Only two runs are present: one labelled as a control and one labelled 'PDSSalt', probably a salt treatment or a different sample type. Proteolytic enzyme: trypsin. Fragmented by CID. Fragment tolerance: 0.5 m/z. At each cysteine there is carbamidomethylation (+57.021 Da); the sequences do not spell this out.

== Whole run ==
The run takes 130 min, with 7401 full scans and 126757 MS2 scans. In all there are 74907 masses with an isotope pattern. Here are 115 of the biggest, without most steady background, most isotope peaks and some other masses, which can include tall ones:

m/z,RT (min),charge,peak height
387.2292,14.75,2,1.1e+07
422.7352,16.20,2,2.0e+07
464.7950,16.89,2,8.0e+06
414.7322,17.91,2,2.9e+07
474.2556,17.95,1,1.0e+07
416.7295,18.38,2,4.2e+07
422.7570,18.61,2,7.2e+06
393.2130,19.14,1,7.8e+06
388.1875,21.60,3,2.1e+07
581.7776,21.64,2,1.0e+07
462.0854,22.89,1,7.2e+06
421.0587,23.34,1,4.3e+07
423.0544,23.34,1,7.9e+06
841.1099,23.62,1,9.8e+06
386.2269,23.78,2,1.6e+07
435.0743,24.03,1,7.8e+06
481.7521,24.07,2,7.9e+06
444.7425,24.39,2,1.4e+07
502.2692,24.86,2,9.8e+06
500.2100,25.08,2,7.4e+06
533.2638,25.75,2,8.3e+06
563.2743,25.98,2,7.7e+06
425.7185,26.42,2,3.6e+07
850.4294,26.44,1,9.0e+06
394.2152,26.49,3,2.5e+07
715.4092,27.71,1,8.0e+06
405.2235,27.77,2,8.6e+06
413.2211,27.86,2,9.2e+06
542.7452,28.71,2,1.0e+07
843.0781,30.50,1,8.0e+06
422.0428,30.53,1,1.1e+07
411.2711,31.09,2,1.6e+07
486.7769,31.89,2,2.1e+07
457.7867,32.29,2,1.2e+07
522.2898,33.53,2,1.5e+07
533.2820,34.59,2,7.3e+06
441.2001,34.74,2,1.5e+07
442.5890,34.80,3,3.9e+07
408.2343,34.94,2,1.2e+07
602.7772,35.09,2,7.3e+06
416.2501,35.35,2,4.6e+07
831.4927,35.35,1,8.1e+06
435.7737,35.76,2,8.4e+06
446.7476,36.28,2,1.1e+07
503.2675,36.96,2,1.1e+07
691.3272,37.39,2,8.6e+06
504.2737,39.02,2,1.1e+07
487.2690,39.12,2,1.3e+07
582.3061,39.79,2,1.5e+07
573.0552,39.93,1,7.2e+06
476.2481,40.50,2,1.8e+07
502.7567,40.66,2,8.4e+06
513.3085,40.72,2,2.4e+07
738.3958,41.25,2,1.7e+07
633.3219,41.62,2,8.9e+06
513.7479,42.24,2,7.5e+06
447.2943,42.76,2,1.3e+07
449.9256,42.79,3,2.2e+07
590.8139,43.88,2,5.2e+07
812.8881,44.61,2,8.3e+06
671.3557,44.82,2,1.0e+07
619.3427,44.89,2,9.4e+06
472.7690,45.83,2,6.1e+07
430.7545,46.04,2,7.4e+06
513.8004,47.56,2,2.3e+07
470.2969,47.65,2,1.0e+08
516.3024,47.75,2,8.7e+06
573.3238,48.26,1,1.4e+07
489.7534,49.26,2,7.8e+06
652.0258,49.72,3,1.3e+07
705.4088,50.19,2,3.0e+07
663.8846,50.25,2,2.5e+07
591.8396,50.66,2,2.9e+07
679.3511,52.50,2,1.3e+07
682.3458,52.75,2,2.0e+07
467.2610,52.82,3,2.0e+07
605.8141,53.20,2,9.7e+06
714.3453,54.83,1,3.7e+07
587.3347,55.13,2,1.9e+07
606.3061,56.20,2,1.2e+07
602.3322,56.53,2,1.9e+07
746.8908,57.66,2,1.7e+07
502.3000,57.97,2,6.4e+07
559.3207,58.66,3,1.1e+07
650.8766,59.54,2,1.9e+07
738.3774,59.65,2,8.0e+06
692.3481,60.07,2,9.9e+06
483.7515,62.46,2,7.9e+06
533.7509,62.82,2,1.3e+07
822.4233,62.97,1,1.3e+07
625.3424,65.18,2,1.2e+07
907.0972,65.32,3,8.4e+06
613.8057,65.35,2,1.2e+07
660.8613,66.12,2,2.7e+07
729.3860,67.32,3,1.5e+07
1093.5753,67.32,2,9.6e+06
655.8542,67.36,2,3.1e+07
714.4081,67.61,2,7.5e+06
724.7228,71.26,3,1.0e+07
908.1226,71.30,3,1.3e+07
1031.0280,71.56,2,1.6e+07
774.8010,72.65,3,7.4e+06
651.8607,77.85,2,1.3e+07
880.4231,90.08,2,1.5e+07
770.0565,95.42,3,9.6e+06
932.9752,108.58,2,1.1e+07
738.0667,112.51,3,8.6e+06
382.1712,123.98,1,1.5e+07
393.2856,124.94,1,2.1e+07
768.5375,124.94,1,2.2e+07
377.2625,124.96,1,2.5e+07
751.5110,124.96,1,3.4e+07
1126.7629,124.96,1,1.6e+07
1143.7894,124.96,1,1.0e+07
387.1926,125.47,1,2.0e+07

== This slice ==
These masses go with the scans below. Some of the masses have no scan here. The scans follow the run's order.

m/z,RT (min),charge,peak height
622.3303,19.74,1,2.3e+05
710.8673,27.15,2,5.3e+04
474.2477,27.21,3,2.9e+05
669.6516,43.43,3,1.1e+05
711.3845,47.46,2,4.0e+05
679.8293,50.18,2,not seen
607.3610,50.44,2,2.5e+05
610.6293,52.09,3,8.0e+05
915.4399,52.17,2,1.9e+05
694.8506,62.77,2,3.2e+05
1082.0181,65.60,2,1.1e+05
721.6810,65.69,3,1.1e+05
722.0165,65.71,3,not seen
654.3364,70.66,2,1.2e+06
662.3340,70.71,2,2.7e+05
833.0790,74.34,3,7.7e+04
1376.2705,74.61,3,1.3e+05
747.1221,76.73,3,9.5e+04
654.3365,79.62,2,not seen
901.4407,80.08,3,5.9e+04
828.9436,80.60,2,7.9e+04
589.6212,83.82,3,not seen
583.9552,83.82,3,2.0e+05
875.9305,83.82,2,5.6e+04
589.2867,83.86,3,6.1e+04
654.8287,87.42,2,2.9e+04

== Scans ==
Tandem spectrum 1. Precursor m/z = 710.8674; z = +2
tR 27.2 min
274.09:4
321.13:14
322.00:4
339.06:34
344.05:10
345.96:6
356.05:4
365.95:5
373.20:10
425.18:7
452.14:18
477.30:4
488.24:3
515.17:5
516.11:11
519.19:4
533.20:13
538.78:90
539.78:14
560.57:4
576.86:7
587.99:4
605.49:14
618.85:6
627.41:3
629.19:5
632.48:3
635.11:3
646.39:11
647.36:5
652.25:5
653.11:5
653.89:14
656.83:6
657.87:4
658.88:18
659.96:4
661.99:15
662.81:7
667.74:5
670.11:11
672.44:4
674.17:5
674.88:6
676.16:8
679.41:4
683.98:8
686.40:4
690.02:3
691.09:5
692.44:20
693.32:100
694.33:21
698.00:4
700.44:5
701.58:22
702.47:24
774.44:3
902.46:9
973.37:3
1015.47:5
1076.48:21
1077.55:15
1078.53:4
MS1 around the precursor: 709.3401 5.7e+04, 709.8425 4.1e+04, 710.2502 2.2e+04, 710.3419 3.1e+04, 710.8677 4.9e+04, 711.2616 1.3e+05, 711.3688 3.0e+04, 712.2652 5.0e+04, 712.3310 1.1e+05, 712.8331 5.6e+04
Annotated peaks: y_5 = 632.48 | y_7 = 774.44 | y_9 = 1015.47 | y_11 2+ = 605.49 | y_12 2+ = 653.89 | y_6-NH3 = 686.40 | b_6-H2O = 629.19 | b_7-H2O = 700.44 | y_8 2+ or b_9 2+ = 452.14 | y_8 or b_9 = 902.46
Best match: NPGHIQAALTENR
Confidence: 99%

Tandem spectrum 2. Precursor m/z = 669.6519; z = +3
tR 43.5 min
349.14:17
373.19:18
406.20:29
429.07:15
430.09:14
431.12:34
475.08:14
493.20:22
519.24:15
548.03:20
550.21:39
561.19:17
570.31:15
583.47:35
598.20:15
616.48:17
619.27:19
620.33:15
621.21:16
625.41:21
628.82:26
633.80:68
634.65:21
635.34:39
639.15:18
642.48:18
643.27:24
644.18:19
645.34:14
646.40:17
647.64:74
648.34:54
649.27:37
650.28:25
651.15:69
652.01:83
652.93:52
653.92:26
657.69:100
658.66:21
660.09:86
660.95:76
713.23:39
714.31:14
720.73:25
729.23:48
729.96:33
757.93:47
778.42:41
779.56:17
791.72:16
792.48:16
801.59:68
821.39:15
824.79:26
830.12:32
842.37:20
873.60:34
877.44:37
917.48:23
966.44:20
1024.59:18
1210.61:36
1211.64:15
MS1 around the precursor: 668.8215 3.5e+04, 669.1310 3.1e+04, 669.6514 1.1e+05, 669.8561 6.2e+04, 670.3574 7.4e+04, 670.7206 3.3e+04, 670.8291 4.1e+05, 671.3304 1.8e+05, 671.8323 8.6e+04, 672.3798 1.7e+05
Annotated peaks: y_3 = 349.14 | y_4 = 406.20 | y_5 = 493.20 | y_6 = 550.21 | y_7 = 713.23 | y_8 = 842.37 | b_9 = 966.44 | b_10 2+ = 519.24 | b_11 2+ = 548.03 | b_12 2+ = 583.47 | b_13 2+ = 647.64 | b_14 2+ = 729.23 | b_15 2+ = 757.93 | b_16 2+ = 801.59 | b_17 2+ = 830.12 | b_18 2+ = 873.60 | b_16-H2O 2+ = 792.48 | y_7 M+1 = 714.31
Best match: SEGHDTIILAGAEYGSGSSR
Confidence: 99%

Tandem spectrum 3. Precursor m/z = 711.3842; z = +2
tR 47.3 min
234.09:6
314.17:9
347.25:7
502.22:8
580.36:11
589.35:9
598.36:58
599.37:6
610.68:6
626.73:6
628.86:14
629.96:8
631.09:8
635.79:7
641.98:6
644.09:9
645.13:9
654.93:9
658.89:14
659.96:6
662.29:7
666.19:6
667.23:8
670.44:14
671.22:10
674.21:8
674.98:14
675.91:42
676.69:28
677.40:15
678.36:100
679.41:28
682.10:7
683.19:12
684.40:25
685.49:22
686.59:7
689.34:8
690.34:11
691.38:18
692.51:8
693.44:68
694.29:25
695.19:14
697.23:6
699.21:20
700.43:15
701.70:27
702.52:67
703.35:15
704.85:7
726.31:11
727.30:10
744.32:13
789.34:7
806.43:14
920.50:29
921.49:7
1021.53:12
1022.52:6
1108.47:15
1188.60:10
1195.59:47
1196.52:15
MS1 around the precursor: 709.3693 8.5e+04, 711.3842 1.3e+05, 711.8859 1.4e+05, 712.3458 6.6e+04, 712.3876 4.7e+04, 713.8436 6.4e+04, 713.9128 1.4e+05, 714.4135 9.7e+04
Annotated peaks: y_2 = 234.09 | y_3 = 347.25 | y_6 = 678.36 | y_7 = 806.43 | y_8 = 920.50 | y_9 = 1021.53 | y_10 = 1108.47 | y_11 = 1195.59 | y_11 2+ = 598.36 | y_12 2+ = 654.93 | b_3 = 314.17 | b_7 = 744.32 | b_11 = 1188.60 | y_7-NH3 = 789.34 | b_7-H2O = 726.31 | prec-H2O 2+ = 702.52 | y_6 M+1 = 679.41 | y_8 M+1 = 921.49 | y_9 M+1 = 1022.52 | y_11 M+1 = 1196.52
Best match: LLSSTNQPSFLSK
Confidence: 99%

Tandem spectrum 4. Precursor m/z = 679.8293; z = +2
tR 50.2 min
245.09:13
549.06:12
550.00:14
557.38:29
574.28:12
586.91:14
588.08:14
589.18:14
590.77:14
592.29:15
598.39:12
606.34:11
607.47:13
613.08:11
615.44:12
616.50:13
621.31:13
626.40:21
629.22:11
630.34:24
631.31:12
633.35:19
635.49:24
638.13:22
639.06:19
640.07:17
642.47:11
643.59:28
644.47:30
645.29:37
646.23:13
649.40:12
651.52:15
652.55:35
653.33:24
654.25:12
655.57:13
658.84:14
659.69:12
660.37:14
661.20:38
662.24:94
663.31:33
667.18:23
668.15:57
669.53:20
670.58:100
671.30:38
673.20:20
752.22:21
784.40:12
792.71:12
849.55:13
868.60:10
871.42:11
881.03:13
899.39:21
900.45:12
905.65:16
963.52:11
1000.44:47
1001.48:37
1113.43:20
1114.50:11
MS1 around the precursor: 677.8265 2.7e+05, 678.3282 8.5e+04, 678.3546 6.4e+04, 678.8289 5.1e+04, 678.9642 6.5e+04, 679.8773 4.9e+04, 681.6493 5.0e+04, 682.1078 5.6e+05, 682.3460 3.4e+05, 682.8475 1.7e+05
Annotated peaks: y_5 = 592.29 | y_6 = 752.22 | y_7 = 899.39 | y_8 = 1000.44 | y_9 = 1113.43 | y_9 2+ = 557.38 | b_2 = 245.09 | b_5 = 606.34 | y_5-H2O = 574.28 | prec-H2O 2+ = 670.58 | prec-NH3 2+ = 671.30 | y_7 M+1 = 900.45 | y_8 M+1 = 1001.48 | y_9 M+1 = 1114.50
Best match: MLITFCEQTSK isolated at M+1
Confidence: 99%

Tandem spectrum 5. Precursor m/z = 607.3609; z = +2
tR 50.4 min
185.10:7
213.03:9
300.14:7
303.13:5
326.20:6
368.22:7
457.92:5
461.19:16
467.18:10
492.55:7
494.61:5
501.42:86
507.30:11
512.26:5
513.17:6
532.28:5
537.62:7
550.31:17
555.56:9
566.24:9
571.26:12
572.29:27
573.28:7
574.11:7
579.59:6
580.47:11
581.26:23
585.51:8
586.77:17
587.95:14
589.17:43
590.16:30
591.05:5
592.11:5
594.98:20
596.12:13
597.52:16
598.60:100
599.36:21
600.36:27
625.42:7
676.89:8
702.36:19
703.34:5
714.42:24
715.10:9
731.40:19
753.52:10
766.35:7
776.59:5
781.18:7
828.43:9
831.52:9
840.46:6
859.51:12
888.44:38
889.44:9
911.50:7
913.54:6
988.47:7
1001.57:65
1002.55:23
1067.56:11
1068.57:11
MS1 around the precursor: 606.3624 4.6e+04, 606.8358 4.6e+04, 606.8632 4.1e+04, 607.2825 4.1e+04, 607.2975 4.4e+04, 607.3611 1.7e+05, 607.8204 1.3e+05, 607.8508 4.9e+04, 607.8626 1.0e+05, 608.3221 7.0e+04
Annotated peaks: y_3 = 303.13 | y_5 = 461.19 | y_6 = 589.17 | y_7 = 702.36 | y_8 = 831.52 | y_9 = 888.44 | y_10 = 1001.57 | y_10 2+ = 501.42 | b_2 = 213.03 | b_3 = 326.20 | b_5 = 512.26 | b_6 = 625.42 | b_7 = 753.52 | b_8 = 840.46 | b_9 = 911.50 | b_11 = 1067.56 | y_6-H2O = 571.26 | y_6-NH3 = 572.29 | a_2 = 185.10 | prec-H2O 2+ = 598.60 | y_6-NH3 M+1 = 573.28 | y_7 M+1 = 703.34 | y_9 M+1 = 889.44 | y_10 M+1 = 1002.55
Best match: LVLGELQSAGVK
Confidence: 99%

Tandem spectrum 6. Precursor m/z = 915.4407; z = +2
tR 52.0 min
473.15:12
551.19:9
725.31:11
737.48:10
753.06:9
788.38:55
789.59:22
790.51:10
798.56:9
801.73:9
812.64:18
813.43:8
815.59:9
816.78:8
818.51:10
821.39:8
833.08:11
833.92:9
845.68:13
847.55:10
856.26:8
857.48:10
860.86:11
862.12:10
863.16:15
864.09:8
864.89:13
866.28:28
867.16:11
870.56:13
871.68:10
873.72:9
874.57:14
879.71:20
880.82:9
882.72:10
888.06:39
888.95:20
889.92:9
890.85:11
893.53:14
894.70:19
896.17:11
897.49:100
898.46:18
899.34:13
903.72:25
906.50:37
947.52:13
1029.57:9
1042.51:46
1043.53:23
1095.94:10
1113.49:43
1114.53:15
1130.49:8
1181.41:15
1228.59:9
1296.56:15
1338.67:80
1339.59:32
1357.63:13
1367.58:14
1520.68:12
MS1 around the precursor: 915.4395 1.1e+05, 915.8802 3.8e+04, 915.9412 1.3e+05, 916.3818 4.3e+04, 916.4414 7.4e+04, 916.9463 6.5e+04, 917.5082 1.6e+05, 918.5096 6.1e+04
Annotated peaks: y_3 = 473.15 | y_5 = 788.38 | y_8 = 1113.49 | y_10 = 1338.67 | y_12 2+ = 798.56 | b_9 = 1042.51 | b_10 = 1228.59 | b_11 = 1357.63 | b_12 = 1520.68 | prec-H2O 2+ = 906.50 | b_9 M+1 = 1043.53 | y_8 M+1 = 1114.53 | y_10 M+1 = 1339.59
Best match: FSQEPKPIDWEYYK
Confidence: 99%

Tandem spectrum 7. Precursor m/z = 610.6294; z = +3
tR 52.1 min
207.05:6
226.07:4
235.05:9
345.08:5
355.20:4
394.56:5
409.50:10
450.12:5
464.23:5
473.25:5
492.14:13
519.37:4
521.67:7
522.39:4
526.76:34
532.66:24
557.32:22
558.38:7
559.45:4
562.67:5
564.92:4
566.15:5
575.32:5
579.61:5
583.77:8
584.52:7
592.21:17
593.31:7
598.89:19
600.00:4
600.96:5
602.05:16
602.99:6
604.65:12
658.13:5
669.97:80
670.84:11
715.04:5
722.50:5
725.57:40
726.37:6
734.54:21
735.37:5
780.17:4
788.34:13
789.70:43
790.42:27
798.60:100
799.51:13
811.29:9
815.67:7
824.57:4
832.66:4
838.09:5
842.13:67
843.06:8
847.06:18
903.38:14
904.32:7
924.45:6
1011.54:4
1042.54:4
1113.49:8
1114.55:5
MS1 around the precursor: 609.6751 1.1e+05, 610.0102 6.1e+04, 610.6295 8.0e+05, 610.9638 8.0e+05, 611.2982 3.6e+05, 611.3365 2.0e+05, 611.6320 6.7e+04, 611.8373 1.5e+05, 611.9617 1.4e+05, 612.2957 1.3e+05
Same neutral mass as scan 6, at another charge and at about the same time. Recurring here: scan 6's b_9, y_3, y_5, y_8 and y_12 2+.
Annotated peaks: y_3 = 473.25 | y_5 = 788.34 | y_6 = 903.38 | y_8 = 1113.49 | y_8 2+ = 557.32 | y_10 2+ = 669.97 | y_11 2+ = 734.54 | y_12 2+ = 798.60 | y_12 3+ = 532.66 | y_13 2+ = 842.13 | b_2 = 235.05 | b_4 = 492.14 | b_9 = 1042.54 | b_9 2+ = 521.67 | b_3-H2O = 345.08 | a_2 = 207.05 | prec-H2O 3+ = 604.65 | y_6 M+1 = 904.32 | y_8 M+1 = 1114.55
Best match: FSQEPKPIDWEYYK
Confidence: 99%

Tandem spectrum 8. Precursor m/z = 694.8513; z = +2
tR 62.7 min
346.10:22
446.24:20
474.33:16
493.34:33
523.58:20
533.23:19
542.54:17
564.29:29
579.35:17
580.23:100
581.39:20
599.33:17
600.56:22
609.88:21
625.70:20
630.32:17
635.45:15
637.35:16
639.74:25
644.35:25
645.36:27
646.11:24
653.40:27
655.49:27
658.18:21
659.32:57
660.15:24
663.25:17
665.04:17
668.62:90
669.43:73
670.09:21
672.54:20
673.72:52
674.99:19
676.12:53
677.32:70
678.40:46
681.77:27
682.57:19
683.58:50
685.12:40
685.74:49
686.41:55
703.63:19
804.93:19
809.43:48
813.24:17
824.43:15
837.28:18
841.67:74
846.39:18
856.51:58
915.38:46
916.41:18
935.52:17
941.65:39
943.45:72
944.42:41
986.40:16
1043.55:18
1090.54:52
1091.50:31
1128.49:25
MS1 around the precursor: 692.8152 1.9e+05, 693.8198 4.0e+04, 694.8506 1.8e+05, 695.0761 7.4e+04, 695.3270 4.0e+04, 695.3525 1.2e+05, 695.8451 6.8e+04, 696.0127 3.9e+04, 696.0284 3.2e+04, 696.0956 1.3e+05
Annotated peaks: y_4 = 346.10 | y_5 = 493.34 | y_6 = 580.23 | y_8 = 856.51 | y_9 = 943.45 | y_10 = 1090.54 | y_12 2+ = 609.88 | y_13 2+ = 645.36 | b_5 = 446.24 | b_6 = 533.23 | b_8 = 809.43 | b_10 = 1043.55 | prec-H2O 2+ = 685.74 | y_6 M+1 = 581.39 | y_9 M+1 = 944.42 | y_10 M+1 = 1091.50
Best match: VAGAFSYISFGGGR
Confidence: 99%

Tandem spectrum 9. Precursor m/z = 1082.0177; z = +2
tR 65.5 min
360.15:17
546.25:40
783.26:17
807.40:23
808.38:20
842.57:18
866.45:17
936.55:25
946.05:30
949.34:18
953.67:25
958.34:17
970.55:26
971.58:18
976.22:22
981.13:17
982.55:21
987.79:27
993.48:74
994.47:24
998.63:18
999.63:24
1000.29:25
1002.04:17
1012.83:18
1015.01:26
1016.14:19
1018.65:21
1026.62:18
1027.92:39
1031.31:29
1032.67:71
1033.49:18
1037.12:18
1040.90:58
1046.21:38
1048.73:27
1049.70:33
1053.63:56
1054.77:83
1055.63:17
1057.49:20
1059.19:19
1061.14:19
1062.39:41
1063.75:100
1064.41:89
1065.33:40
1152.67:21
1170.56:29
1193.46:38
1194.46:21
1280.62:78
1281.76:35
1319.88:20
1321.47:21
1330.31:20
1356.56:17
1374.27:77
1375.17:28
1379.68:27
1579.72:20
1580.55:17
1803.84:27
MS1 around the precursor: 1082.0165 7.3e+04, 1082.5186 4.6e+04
Annotated peaks: y_3 = 360.15 | y_5 = 546.25 | y_7 = 807.40 | y_8 = 936.55 | y_9 = 993.48 | y_10 = 1064.41 | y_11 = 1193.46 | y_12 = 1280.62 | y_13 = 1379.68 | y_15 = 1579.72 | b_10 = 970.55 | b_12 = 1170.56 | b_14 = 1356.56 | b_18 = 1803.84 | b_9-NH3 = 866.45 | b_10 M+1 = 971.58 | y_9 M+1 = 994.47 | y_10 M+1 = 1065.33 | y_11 M+1 = 1194.46 | y_12 M+1 = 1281.76 | y_15 M+1 = 1580.55
Best match: NALGLDAEVSEAGENFSVGQR
Confidence: 99%

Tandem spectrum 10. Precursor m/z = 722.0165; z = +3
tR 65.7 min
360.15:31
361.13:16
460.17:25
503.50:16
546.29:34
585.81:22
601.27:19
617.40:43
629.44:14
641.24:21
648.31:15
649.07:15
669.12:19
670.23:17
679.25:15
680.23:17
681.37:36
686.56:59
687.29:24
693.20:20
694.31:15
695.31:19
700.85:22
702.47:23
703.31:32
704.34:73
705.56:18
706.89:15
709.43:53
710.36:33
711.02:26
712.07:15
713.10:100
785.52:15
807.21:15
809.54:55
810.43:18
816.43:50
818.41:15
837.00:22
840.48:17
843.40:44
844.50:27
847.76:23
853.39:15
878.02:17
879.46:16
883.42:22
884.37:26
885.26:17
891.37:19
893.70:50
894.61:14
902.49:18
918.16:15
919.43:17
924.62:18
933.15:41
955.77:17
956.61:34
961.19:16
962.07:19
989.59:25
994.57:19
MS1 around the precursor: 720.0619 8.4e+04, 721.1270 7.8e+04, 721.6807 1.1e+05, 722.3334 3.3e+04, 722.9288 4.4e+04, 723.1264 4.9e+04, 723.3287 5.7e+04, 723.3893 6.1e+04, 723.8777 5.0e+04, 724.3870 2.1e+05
Annotated peaks: y_3 = 360.15 | y_5 = 546.29 | y_6 = 693.20 | y_18 2+ = 933.15 | y_19 2+ = 989.59 | b_9 = 883.42 | b_12 2+ = 585.81 | b_16 2+ = 809.54 | b_18 2+ = 902.49 | b_18-H2O 2+ = 893.70
Best match: NALGLDAEVSEAGENFSVGQR isolated at M+1
Confidence: 80%

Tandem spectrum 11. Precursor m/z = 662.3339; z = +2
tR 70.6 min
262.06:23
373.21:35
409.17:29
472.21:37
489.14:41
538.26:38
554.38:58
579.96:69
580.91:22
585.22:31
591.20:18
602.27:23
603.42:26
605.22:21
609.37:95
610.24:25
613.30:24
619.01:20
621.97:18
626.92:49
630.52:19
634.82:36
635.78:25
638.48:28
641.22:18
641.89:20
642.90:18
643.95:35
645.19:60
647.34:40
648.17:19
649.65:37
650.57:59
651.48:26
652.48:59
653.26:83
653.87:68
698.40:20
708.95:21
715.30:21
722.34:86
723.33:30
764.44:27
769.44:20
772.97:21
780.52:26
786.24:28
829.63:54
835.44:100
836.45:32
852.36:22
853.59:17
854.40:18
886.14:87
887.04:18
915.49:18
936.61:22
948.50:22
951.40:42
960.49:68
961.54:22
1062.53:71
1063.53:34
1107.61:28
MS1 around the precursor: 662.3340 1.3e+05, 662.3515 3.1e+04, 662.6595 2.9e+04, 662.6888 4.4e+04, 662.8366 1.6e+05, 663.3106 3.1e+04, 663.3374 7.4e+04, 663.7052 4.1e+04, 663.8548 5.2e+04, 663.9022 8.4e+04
Annotated peaks: y_3 = 409.17 | y_4 = 538.26 | y_5 = 609.37 | y_6 = 722.34 | y_7 = 835.44 | y_8 = 948.50 | y_9 = 1062.53 | y_10 2+ = 605.22 | b_4 = 489.14 | b_5 = 602.27 | b_6 = 715.30 | b_8 = 915.49 | b_4-NH3 = 472.21 | b_6-NH3 = 698.40 | b_7-NH3 = 769.44 | b_2 or y_2 = 262.06 | prec-H2O 2+ = 653.26 | y_5 M+1 = 610.24 | y_6 M+1 = 723.33 | y_7 M+1 = 836.45 | y_9 M+1 = 1063.53
Best match: NM[+15.9949]NLLLAEFDK
Confidence: 99%

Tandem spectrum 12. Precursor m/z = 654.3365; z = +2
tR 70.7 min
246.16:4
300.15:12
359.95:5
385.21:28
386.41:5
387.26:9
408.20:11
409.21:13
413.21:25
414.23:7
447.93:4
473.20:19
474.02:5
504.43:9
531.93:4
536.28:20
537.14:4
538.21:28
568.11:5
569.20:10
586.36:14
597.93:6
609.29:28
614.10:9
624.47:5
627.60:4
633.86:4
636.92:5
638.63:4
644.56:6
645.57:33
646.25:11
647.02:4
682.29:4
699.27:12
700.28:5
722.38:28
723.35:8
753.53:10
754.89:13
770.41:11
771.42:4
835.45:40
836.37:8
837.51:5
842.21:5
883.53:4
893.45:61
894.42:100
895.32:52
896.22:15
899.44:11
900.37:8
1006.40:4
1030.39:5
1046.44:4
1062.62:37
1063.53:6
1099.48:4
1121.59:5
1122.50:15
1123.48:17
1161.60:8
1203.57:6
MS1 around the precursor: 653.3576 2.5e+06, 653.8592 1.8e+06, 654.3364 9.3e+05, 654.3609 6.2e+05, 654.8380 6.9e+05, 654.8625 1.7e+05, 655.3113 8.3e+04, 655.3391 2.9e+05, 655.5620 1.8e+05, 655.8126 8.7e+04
Compared with scan 11, this peptide measures about 15.99 Da lighter. Recurring here: scan 11's y_3, y_4, y_5, y_6, y_7 and y_9. Moved by the same mass: scan 11's b_4 to 473.20, b_5 to 586.36, b_6 to 699.27, b_8 to 899.44.
Annotated peaks: y_3 = 409.21 | y_4 = 538.21 | y_5 = 609.29 | y_6 = 722.38 | y_7 = 835.45 | y_9 = 1062.62 | y_9 2+ = 531.93 | b_2 = 246.16 | b_4 = 473.20 | b_5 = 586.36 | b_6 = 699.27 | b_7 = 770.41 | b_8 = 899.44 | b_9 = 1046.44 | b_10 = 1161.60 | b_5-NH3 = 569.20 | b_6-NH3 = 682.29 | prec-H2O 2+ = 645.57 | b_4 M+1 = 474.02 | b_6 M+1 = 700.28 | y_6 M+1 = 723.35 | b_7 M+1 = 771.42 | y_7 M+1 = 836.37 | y_9 M+1 = 1063.53
Best match: NMNLLLAEFDK
Confidence: 99%

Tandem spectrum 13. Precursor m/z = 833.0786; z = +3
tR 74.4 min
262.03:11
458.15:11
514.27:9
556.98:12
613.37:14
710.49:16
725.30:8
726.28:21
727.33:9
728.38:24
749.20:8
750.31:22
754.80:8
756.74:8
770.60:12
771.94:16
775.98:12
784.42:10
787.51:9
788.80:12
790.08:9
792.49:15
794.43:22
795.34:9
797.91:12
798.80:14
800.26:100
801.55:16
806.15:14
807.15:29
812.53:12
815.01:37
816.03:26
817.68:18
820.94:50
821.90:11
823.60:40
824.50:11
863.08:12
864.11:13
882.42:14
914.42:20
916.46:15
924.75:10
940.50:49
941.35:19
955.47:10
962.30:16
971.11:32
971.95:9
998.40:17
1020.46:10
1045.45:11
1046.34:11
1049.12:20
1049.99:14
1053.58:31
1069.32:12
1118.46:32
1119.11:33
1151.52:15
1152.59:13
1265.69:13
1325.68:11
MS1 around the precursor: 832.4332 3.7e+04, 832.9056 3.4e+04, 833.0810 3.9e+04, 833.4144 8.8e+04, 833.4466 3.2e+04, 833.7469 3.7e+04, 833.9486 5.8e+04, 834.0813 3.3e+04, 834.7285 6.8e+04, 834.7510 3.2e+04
Annotated peaks: y_2 = 262.03 | y_8 = 916.46 | y_9 = 1045.45 | y_14 2+ = 750.31 | y_15 2+ = 807.15 | y_16 2+ = 864.11 | y_17 2+ = 914.42 | y_18 2+ = 971.11 | y_19 2+ = 1020.46 | y_20 2+ = 1049.12 | y_22 2+ = 1151.52 | y_23 3+ = 800.26 | b_5 = 458.15 | b_10 = 998.40 | b_12 2+ = 613.37 | b_22 2+ = 1118.46
Best match: VPGFGVITNIINGGIECGHGQDSR
Confidence: 99%

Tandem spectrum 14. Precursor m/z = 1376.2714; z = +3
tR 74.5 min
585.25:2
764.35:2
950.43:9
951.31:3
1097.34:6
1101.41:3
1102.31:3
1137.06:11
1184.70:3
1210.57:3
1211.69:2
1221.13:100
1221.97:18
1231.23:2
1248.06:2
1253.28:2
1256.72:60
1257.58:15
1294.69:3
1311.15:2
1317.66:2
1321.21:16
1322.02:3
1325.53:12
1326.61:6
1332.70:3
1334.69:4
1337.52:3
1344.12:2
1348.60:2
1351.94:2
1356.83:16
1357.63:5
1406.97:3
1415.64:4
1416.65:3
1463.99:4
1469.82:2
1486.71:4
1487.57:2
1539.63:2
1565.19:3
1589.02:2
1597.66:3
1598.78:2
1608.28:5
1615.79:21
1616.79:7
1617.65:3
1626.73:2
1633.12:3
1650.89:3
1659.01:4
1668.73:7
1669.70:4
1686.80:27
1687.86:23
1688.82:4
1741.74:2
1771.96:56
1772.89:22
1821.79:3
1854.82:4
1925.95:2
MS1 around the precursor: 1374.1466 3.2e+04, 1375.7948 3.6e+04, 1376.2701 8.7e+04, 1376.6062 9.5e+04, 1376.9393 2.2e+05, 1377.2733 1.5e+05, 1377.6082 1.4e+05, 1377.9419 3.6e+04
Annotated peaks: y_6 = 764.35 | y_8 = 950.43 | y_9 = 1097.34 | y_10 = 1210.57 | y_11 = 1325.53 | y_13 = 1539.63 | y_14 = 1626.73 | y_15 = 1741.74 | y_19 2+ = 1101.41 | y_20 2+ = 1137.06 | y_22 2+ = 1221.13 | y_23 2+ = 1256.72 | y_24 2+ = 1321.21 | y_25 2+ = 1356.83 | y_30 2+ = 1608.28 | y_33 2+ = 1771.96 | b_6 = 585.25 | b_14 = 1415.64 | b_15 = 1486.71 | b_16 = 1615.79 | b_17 = 1686.80 | b_19 = 1854.82 | b_20 = 1925.95 | b_26 2+ = 1294.69 | b_16-H2O = 1597.66 | b_17-H2O = 1668.73 | y_8 M+1 = 951.31 | y_10 M+1 = 1211.69 | y_11 M+1 = 1326.61 | b_14 M+1 = 1416.65 | b_15 M+1 = 1487.57 | b_16-H2O M+1 = 1598.78 | b_16 M+1 = 1616.79 | b_17-H2O M+1 = 1669.70 | b_17 M+1 = 1687.86
Best match: VLSSVVPETSTTDVAEAPAADDDDDSDVDLFGEETEEEK
Confidence: 90%

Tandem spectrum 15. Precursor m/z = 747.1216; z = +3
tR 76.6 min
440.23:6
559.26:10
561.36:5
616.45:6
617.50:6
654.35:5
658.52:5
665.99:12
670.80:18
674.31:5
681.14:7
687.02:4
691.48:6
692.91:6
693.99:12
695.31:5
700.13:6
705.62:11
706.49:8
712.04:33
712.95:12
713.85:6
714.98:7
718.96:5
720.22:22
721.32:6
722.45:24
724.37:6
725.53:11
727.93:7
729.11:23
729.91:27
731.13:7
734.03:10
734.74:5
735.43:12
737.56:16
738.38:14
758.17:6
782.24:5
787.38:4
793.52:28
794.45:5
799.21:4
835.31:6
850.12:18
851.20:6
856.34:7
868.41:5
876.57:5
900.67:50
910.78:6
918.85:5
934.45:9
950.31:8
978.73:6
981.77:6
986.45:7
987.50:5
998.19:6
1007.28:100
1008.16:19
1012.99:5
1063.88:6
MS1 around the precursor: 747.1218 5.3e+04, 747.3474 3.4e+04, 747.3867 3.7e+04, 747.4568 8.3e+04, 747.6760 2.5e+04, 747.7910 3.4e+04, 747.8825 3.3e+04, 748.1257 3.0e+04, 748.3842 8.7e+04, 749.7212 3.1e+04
Annotated peaks: y_7 = 793.52 | y_10 2+ = 559.26 | y_13 2+ = 693.99 | y_14 2+ = 722.45 | y_17 2+ = 850.12 | y_18 2+ = 900.67 | y_20 2+ = 978.73 | y_21 2+ = 1007.28 | b_5 = 440.23 | b_7 = 654.35 | b_8 = 725.53 | y_7 M+1 = 794.45
Best match: LLGGVTIAAGGVLPNIHSVLLPK
Confidence: 99%

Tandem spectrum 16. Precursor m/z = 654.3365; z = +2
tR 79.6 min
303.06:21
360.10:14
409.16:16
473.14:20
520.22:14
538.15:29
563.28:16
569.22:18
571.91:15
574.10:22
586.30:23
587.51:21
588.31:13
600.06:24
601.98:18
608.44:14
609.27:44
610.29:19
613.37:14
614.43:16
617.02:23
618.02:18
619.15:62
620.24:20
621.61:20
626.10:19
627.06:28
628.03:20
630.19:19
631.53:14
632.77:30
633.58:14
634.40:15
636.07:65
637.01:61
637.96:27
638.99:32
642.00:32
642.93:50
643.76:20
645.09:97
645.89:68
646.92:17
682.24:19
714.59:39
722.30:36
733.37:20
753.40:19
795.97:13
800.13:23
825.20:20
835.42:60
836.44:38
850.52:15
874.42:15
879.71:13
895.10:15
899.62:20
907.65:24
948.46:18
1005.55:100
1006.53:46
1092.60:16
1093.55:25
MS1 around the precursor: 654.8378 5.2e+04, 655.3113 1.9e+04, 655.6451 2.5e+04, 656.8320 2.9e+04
The same precursor as scan 12, but 9 min later. Recurring here: that scan's b_4, b_5, y_3, y_4, y_5, y_6 and y_7.
Annotated peaks: y_3 = 409.16 | y_4 = 538.15 | y_5 = 609.27 | y_6 = 722.30 | y_7 = 835.42 | y_8 = 948.46 | b_3 = 360.10 | b_4 = 473.14 | b_5 = 586.30 | y_4-H2O = 520.22 | b_5-NH3 = 569.22 | b_7-NH3 = 753.40 | prec-H2O 2+ = 645.09 | y_5 M+1 = 610.29 | y_7 M+1 = 836.44
Best match: NMNLLLAEFDK
Confidence: 99%

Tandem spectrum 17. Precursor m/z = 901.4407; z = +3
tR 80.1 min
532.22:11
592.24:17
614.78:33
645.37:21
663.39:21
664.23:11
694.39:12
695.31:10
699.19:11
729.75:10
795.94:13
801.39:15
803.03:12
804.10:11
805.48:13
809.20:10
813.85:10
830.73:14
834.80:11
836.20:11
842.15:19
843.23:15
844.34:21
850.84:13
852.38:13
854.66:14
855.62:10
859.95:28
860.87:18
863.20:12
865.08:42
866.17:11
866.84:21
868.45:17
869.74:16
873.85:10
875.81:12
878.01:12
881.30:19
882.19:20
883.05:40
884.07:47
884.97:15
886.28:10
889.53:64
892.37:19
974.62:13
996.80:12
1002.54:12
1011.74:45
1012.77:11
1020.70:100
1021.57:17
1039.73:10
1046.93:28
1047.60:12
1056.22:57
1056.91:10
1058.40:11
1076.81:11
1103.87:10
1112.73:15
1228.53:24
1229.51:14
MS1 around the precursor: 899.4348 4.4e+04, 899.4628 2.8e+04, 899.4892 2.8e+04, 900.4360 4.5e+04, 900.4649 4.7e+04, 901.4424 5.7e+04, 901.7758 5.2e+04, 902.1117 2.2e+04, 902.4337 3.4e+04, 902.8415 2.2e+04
Annotated peaks: y_5 = 532.22 | y_11 = 1228.53 | y_11 2+ = 614.78 | y_16 2+ = 865.08 | y_19 2+ = 1020.70 | y_20 2+ = 1056.22 | y_21 2+ = 1112.73 | b_5 = 592.24 | b_6 = 663.39 | b_9 = 974.62 | b_6-H2O = 645.37 | b_6 M+1 = 664.23 | y_11 M+1 = 1229.51
Best match: FTMVLAPTLNLDGTPDTGYYTQAGR
Confidence: 90%

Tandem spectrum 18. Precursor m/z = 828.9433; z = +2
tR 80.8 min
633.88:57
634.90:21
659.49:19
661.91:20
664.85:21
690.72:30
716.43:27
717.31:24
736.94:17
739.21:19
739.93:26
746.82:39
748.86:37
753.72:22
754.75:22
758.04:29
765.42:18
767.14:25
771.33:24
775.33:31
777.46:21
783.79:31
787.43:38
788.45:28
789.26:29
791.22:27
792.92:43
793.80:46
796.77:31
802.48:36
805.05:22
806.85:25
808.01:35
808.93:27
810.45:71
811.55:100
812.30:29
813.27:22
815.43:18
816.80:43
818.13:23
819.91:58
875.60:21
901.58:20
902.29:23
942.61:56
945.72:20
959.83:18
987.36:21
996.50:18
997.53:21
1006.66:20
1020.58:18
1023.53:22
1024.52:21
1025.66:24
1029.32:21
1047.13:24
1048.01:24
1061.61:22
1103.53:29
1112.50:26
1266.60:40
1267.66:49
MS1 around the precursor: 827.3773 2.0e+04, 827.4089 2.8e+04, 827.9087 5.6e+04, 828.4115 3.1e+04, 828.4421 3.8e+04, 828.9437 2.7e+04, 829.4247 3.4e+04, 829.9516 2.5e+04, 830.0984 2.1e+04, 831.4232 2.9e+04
Annotated peaks: -
Best match: no confident match

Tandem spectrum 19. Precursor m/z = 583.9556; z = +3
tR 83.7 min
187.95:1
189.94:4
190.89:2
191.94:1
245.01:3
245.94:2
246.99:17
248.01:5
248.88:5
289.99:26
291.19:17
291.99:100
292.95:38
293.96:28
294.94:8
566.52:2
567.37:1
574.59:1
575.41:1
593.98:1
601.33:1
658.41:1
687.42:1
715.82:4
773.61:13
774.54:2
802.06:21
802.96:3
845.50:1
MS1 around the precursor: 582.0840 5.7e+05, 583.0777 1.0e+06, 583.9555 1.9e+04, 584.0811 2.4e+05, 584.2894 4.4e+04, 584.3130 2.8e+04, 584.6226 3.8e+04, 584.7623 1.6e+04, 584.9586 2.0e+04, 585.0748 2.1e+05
Annotated peaks: y_7 = 845.50 | y_12 2+ = 715.82 | y_13 2+ = 773.61 | y_14 2+ = 802.06 | a_3 = 291.99
Best match: FGDDEFGHMLVEILK
Confidence: 99%

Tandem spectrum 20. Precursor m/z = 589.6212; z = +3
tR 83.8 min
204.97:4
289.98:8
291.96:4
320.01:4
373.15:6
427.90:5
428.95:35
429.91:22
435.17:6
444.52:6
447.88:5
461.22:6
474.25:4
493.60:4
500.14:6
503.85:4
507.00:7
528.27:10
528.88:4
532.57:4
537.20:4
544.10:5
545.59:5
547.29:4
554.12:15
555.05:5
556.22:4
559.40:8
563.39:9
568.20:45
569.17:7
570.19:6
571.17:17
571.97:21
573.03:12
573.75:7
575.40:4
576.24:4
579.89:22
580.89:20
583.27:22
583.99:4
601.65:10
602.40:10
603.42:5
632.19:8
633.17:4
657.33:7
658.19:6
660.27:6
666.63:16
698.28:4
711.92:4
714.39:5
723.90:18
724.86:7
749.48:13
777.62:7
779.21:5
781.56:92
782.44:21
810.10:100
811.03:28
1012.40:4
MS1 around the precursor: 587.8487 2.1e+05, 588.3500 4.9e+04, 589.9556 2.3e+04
Annotated peaks: y_3 = 373.15 | y_6 = 714.39 | y_9 2+ = 528.27 | y_11 2+ = 666.63 | y_12 2+ = 723.90 | y_13 2+ = 781.56 | y_14 2+ = 810.10 | b_2 = 204.97 | b_3 = 320.01 | b_4 = 435.17 | y_10 2+ or y_5 = 601.65
Best match: FGDDEFGHM[+15.9949]LVEILK isolated at M+1
Confidence: 98%

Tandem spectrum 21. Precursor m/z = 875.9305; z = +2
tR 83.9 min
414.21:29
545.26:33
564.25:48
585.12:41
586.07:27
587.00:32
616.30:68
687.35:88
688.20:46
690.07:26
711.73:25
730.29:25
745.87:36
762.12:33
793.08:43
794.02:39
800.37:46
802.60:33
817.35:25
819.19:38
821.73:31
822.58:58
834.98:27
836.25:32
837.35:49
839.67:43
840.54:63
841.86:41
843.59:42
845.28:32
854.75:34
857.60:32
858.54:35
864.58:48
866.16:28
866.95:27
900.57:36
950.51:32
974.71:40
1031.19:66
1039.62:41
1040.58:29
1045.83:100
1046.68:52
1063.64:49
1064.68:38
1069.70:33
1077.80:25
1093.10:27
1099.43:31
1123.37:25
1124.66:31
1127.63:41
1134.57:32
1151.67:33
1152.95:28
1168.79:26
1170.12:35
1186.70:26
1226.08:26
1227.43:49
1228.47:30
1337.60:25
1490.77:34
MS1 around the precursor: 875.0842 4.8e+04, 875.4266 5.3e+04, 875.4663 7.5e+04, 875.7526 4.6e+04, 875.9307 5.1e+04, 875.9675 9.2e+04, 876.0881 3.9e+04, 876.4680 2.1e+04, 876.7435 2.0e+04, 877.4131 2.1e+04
Annotated peaks: y_7 = 845.28 | y_9 = 1039.62 | y_10 = 1186.70 | b_5 = 564.25 | b_13 = 1490.77 | y_7-H2O 2+ = 414.21 | y_10-H2O = 1168.79 | prec-H2O 2+ = 866.16 | y_9 M+1 = 1040.58
Best match: FGDDEFGHMLVEILK isolated at M+1
Confidence: 30%

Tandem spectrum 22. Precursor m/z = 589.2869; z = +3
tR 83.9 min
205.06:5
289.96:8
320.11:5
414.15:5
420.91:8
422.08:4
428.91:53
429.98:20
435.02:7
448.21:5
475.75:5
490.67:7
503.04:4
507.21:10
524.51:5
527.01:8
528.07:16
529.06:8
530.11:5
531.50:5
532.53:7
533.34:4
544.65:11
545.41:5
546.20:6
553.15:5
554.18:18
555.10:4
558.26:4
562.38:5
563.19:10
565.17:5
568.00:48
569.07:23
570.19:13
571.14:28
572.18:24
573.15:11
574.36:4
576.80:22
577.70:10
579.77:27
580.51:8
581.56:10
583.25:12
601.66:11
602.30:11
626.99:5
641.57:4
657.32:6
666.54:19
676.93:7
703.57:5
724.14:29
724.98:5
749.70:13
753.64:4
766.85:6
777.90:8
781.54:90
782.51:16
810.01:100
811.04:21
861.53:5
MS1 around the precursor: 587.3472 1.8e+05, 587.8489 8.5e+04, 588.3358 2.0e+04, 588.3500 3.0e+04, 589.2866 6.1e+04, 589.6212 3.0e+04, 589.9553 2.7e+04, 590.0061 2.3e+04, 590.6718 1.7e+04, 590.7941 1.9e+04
Relative to scan 19, the neutral mass is about 15.99 Da heavier. Shifted by that mass, divided by the ion's charge: scan 19's y_7 to 861.53, y_12 2+ to 724.14, y_13 2+ to 781.54, y_14 2+ to 810.01.
Annotated peaks: y_7 = 861.53 | y_10 2+ = 602.30 | y_11 2+ = 666.54 | y_12 2+ = 724.14 | y_13 2+ = 781.54 | y_14 2+ = 810.01 | b_2 = 205.06 | b_3 = 320.11 | b_4 = 435.02 | b_9 2+ = 527.01 | b_5-H2O = 546.20
Best match: FGDDEFGHM[+15.9949]LVEILK
Confidence: 99%

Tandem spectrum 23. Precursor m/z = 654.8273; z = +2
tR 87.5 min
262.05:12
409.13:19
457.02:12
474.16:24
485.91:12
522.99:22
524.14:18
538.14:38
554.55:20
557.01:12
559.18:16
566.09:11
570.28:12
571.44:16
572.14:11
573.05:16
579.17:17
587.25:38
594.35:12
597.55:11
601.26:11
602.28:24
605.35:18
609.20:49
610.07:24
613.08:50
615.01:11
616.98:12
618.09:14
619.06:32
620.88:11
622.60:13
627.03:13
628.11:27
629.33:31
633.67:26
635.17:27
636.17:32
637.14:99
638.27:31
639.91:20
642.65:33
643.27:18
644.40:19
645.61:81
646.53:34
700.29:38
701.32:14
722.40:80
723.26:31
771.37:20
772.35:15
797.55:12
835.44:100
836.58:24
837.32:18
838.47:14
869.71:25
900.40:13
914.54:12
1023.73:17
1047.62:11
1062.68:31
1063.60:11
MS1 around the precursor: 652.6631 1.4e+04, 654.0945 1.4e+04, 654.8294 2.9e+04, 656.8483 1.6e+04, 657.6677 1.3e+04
Relative to scan 12, the neutral mass is about 0.98 Da heavier. Recurring here: that scan's y_3, y_4, y_5, y_6, y_7 and y_9.
Annotated peaks: y_2 = 262.05 | y_3 = 409.13 | y_4 = 538.14 | y_5 = 609.20 | y_6 = 722.40 | y_7 = 835.44 | y_9 = 1062.68 | y_10 2+ = 597.55 | b_4 = 474.16 | b_5 = 587.25 | b_6 = 700.29 | b_7 = 771.37 | b_8 = 900.40 | b_9 = 1047.62 | b_4-NH3 = 457.02 | b_5-NH3 = 570.28 | prec-H2O 2+ = 645.61 | y_5 M+1 = 610.07 | b_6 M+1 = 701.32 | y_6 M+1 = 723.26 | y_7 M+1 = 836.58 | y_9 M+1 = 1063.60
Best match: N[+0.9840]MNLLLAEFDK
Confidence: 65%
Also possible: NMN[+0.9840]LLLAEFDK (prob. 30%)

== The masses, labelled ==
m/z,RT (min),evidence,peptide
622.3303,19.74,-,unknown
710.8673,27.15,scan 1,NPGHIQAALTENR
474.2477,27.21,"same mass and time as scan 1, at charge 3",NPGHIQAALTENR
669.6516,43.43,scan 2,SEGHDTIILAGAEYGSGSSR
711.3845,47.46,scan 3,LLSSTNQPSFLSK
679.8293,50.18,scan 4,MLITFCEQTSK isolated at M+1
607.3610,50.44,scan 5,LVLGELQSAGVK
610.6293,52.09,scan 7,FSQEPKPIDWEYYK
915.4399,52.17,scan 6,FSQEPKPIDWEYYK
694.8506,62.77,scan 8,VAGAFSYISFGGGR
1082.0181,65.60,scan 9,NALGLDAEVSEAGENFSVGQR
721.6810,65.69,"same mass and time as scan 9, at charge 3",NALGLDAEVSEAGENFSVGQR
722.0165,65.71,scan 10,NALGLDAEVSEAGENFSVGQR isolated at M+1 (uncertain)
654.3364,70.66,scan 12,NMNLLLAEFDK
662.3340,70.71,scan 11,NM[+15.9949]NLLLAEFDK
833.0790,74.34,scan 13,VPGFGVITNIINGGIECGHGQDSR
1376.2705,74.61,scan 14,VLSSVVPETSTTDVAEAPAADDDDDSDVDLFGEETEEEK
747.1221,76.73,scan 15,LLGGVTIAAGGVLPNIHSVLLPK
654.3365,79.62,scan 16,NMNLLLAEFDK
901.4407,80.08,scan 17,FTMVLAPTLNLDGTPDTGYYTQAGR
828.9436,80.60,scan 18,unknown
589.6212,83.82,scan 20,FGDDEFGHM[+15.9949]LVEILK isolated at M+1
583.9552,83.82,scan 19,FGDDEFGHMLVEILK
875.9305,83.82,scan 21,FGDDEFGHMLVEILK isolated at M+1 (only a guess)
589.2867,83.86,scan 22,FGDDEFGHM[+15.9949]LVEILK
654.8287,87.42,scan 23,N[+0.9840]MNLLLAEFDK (site uncertain)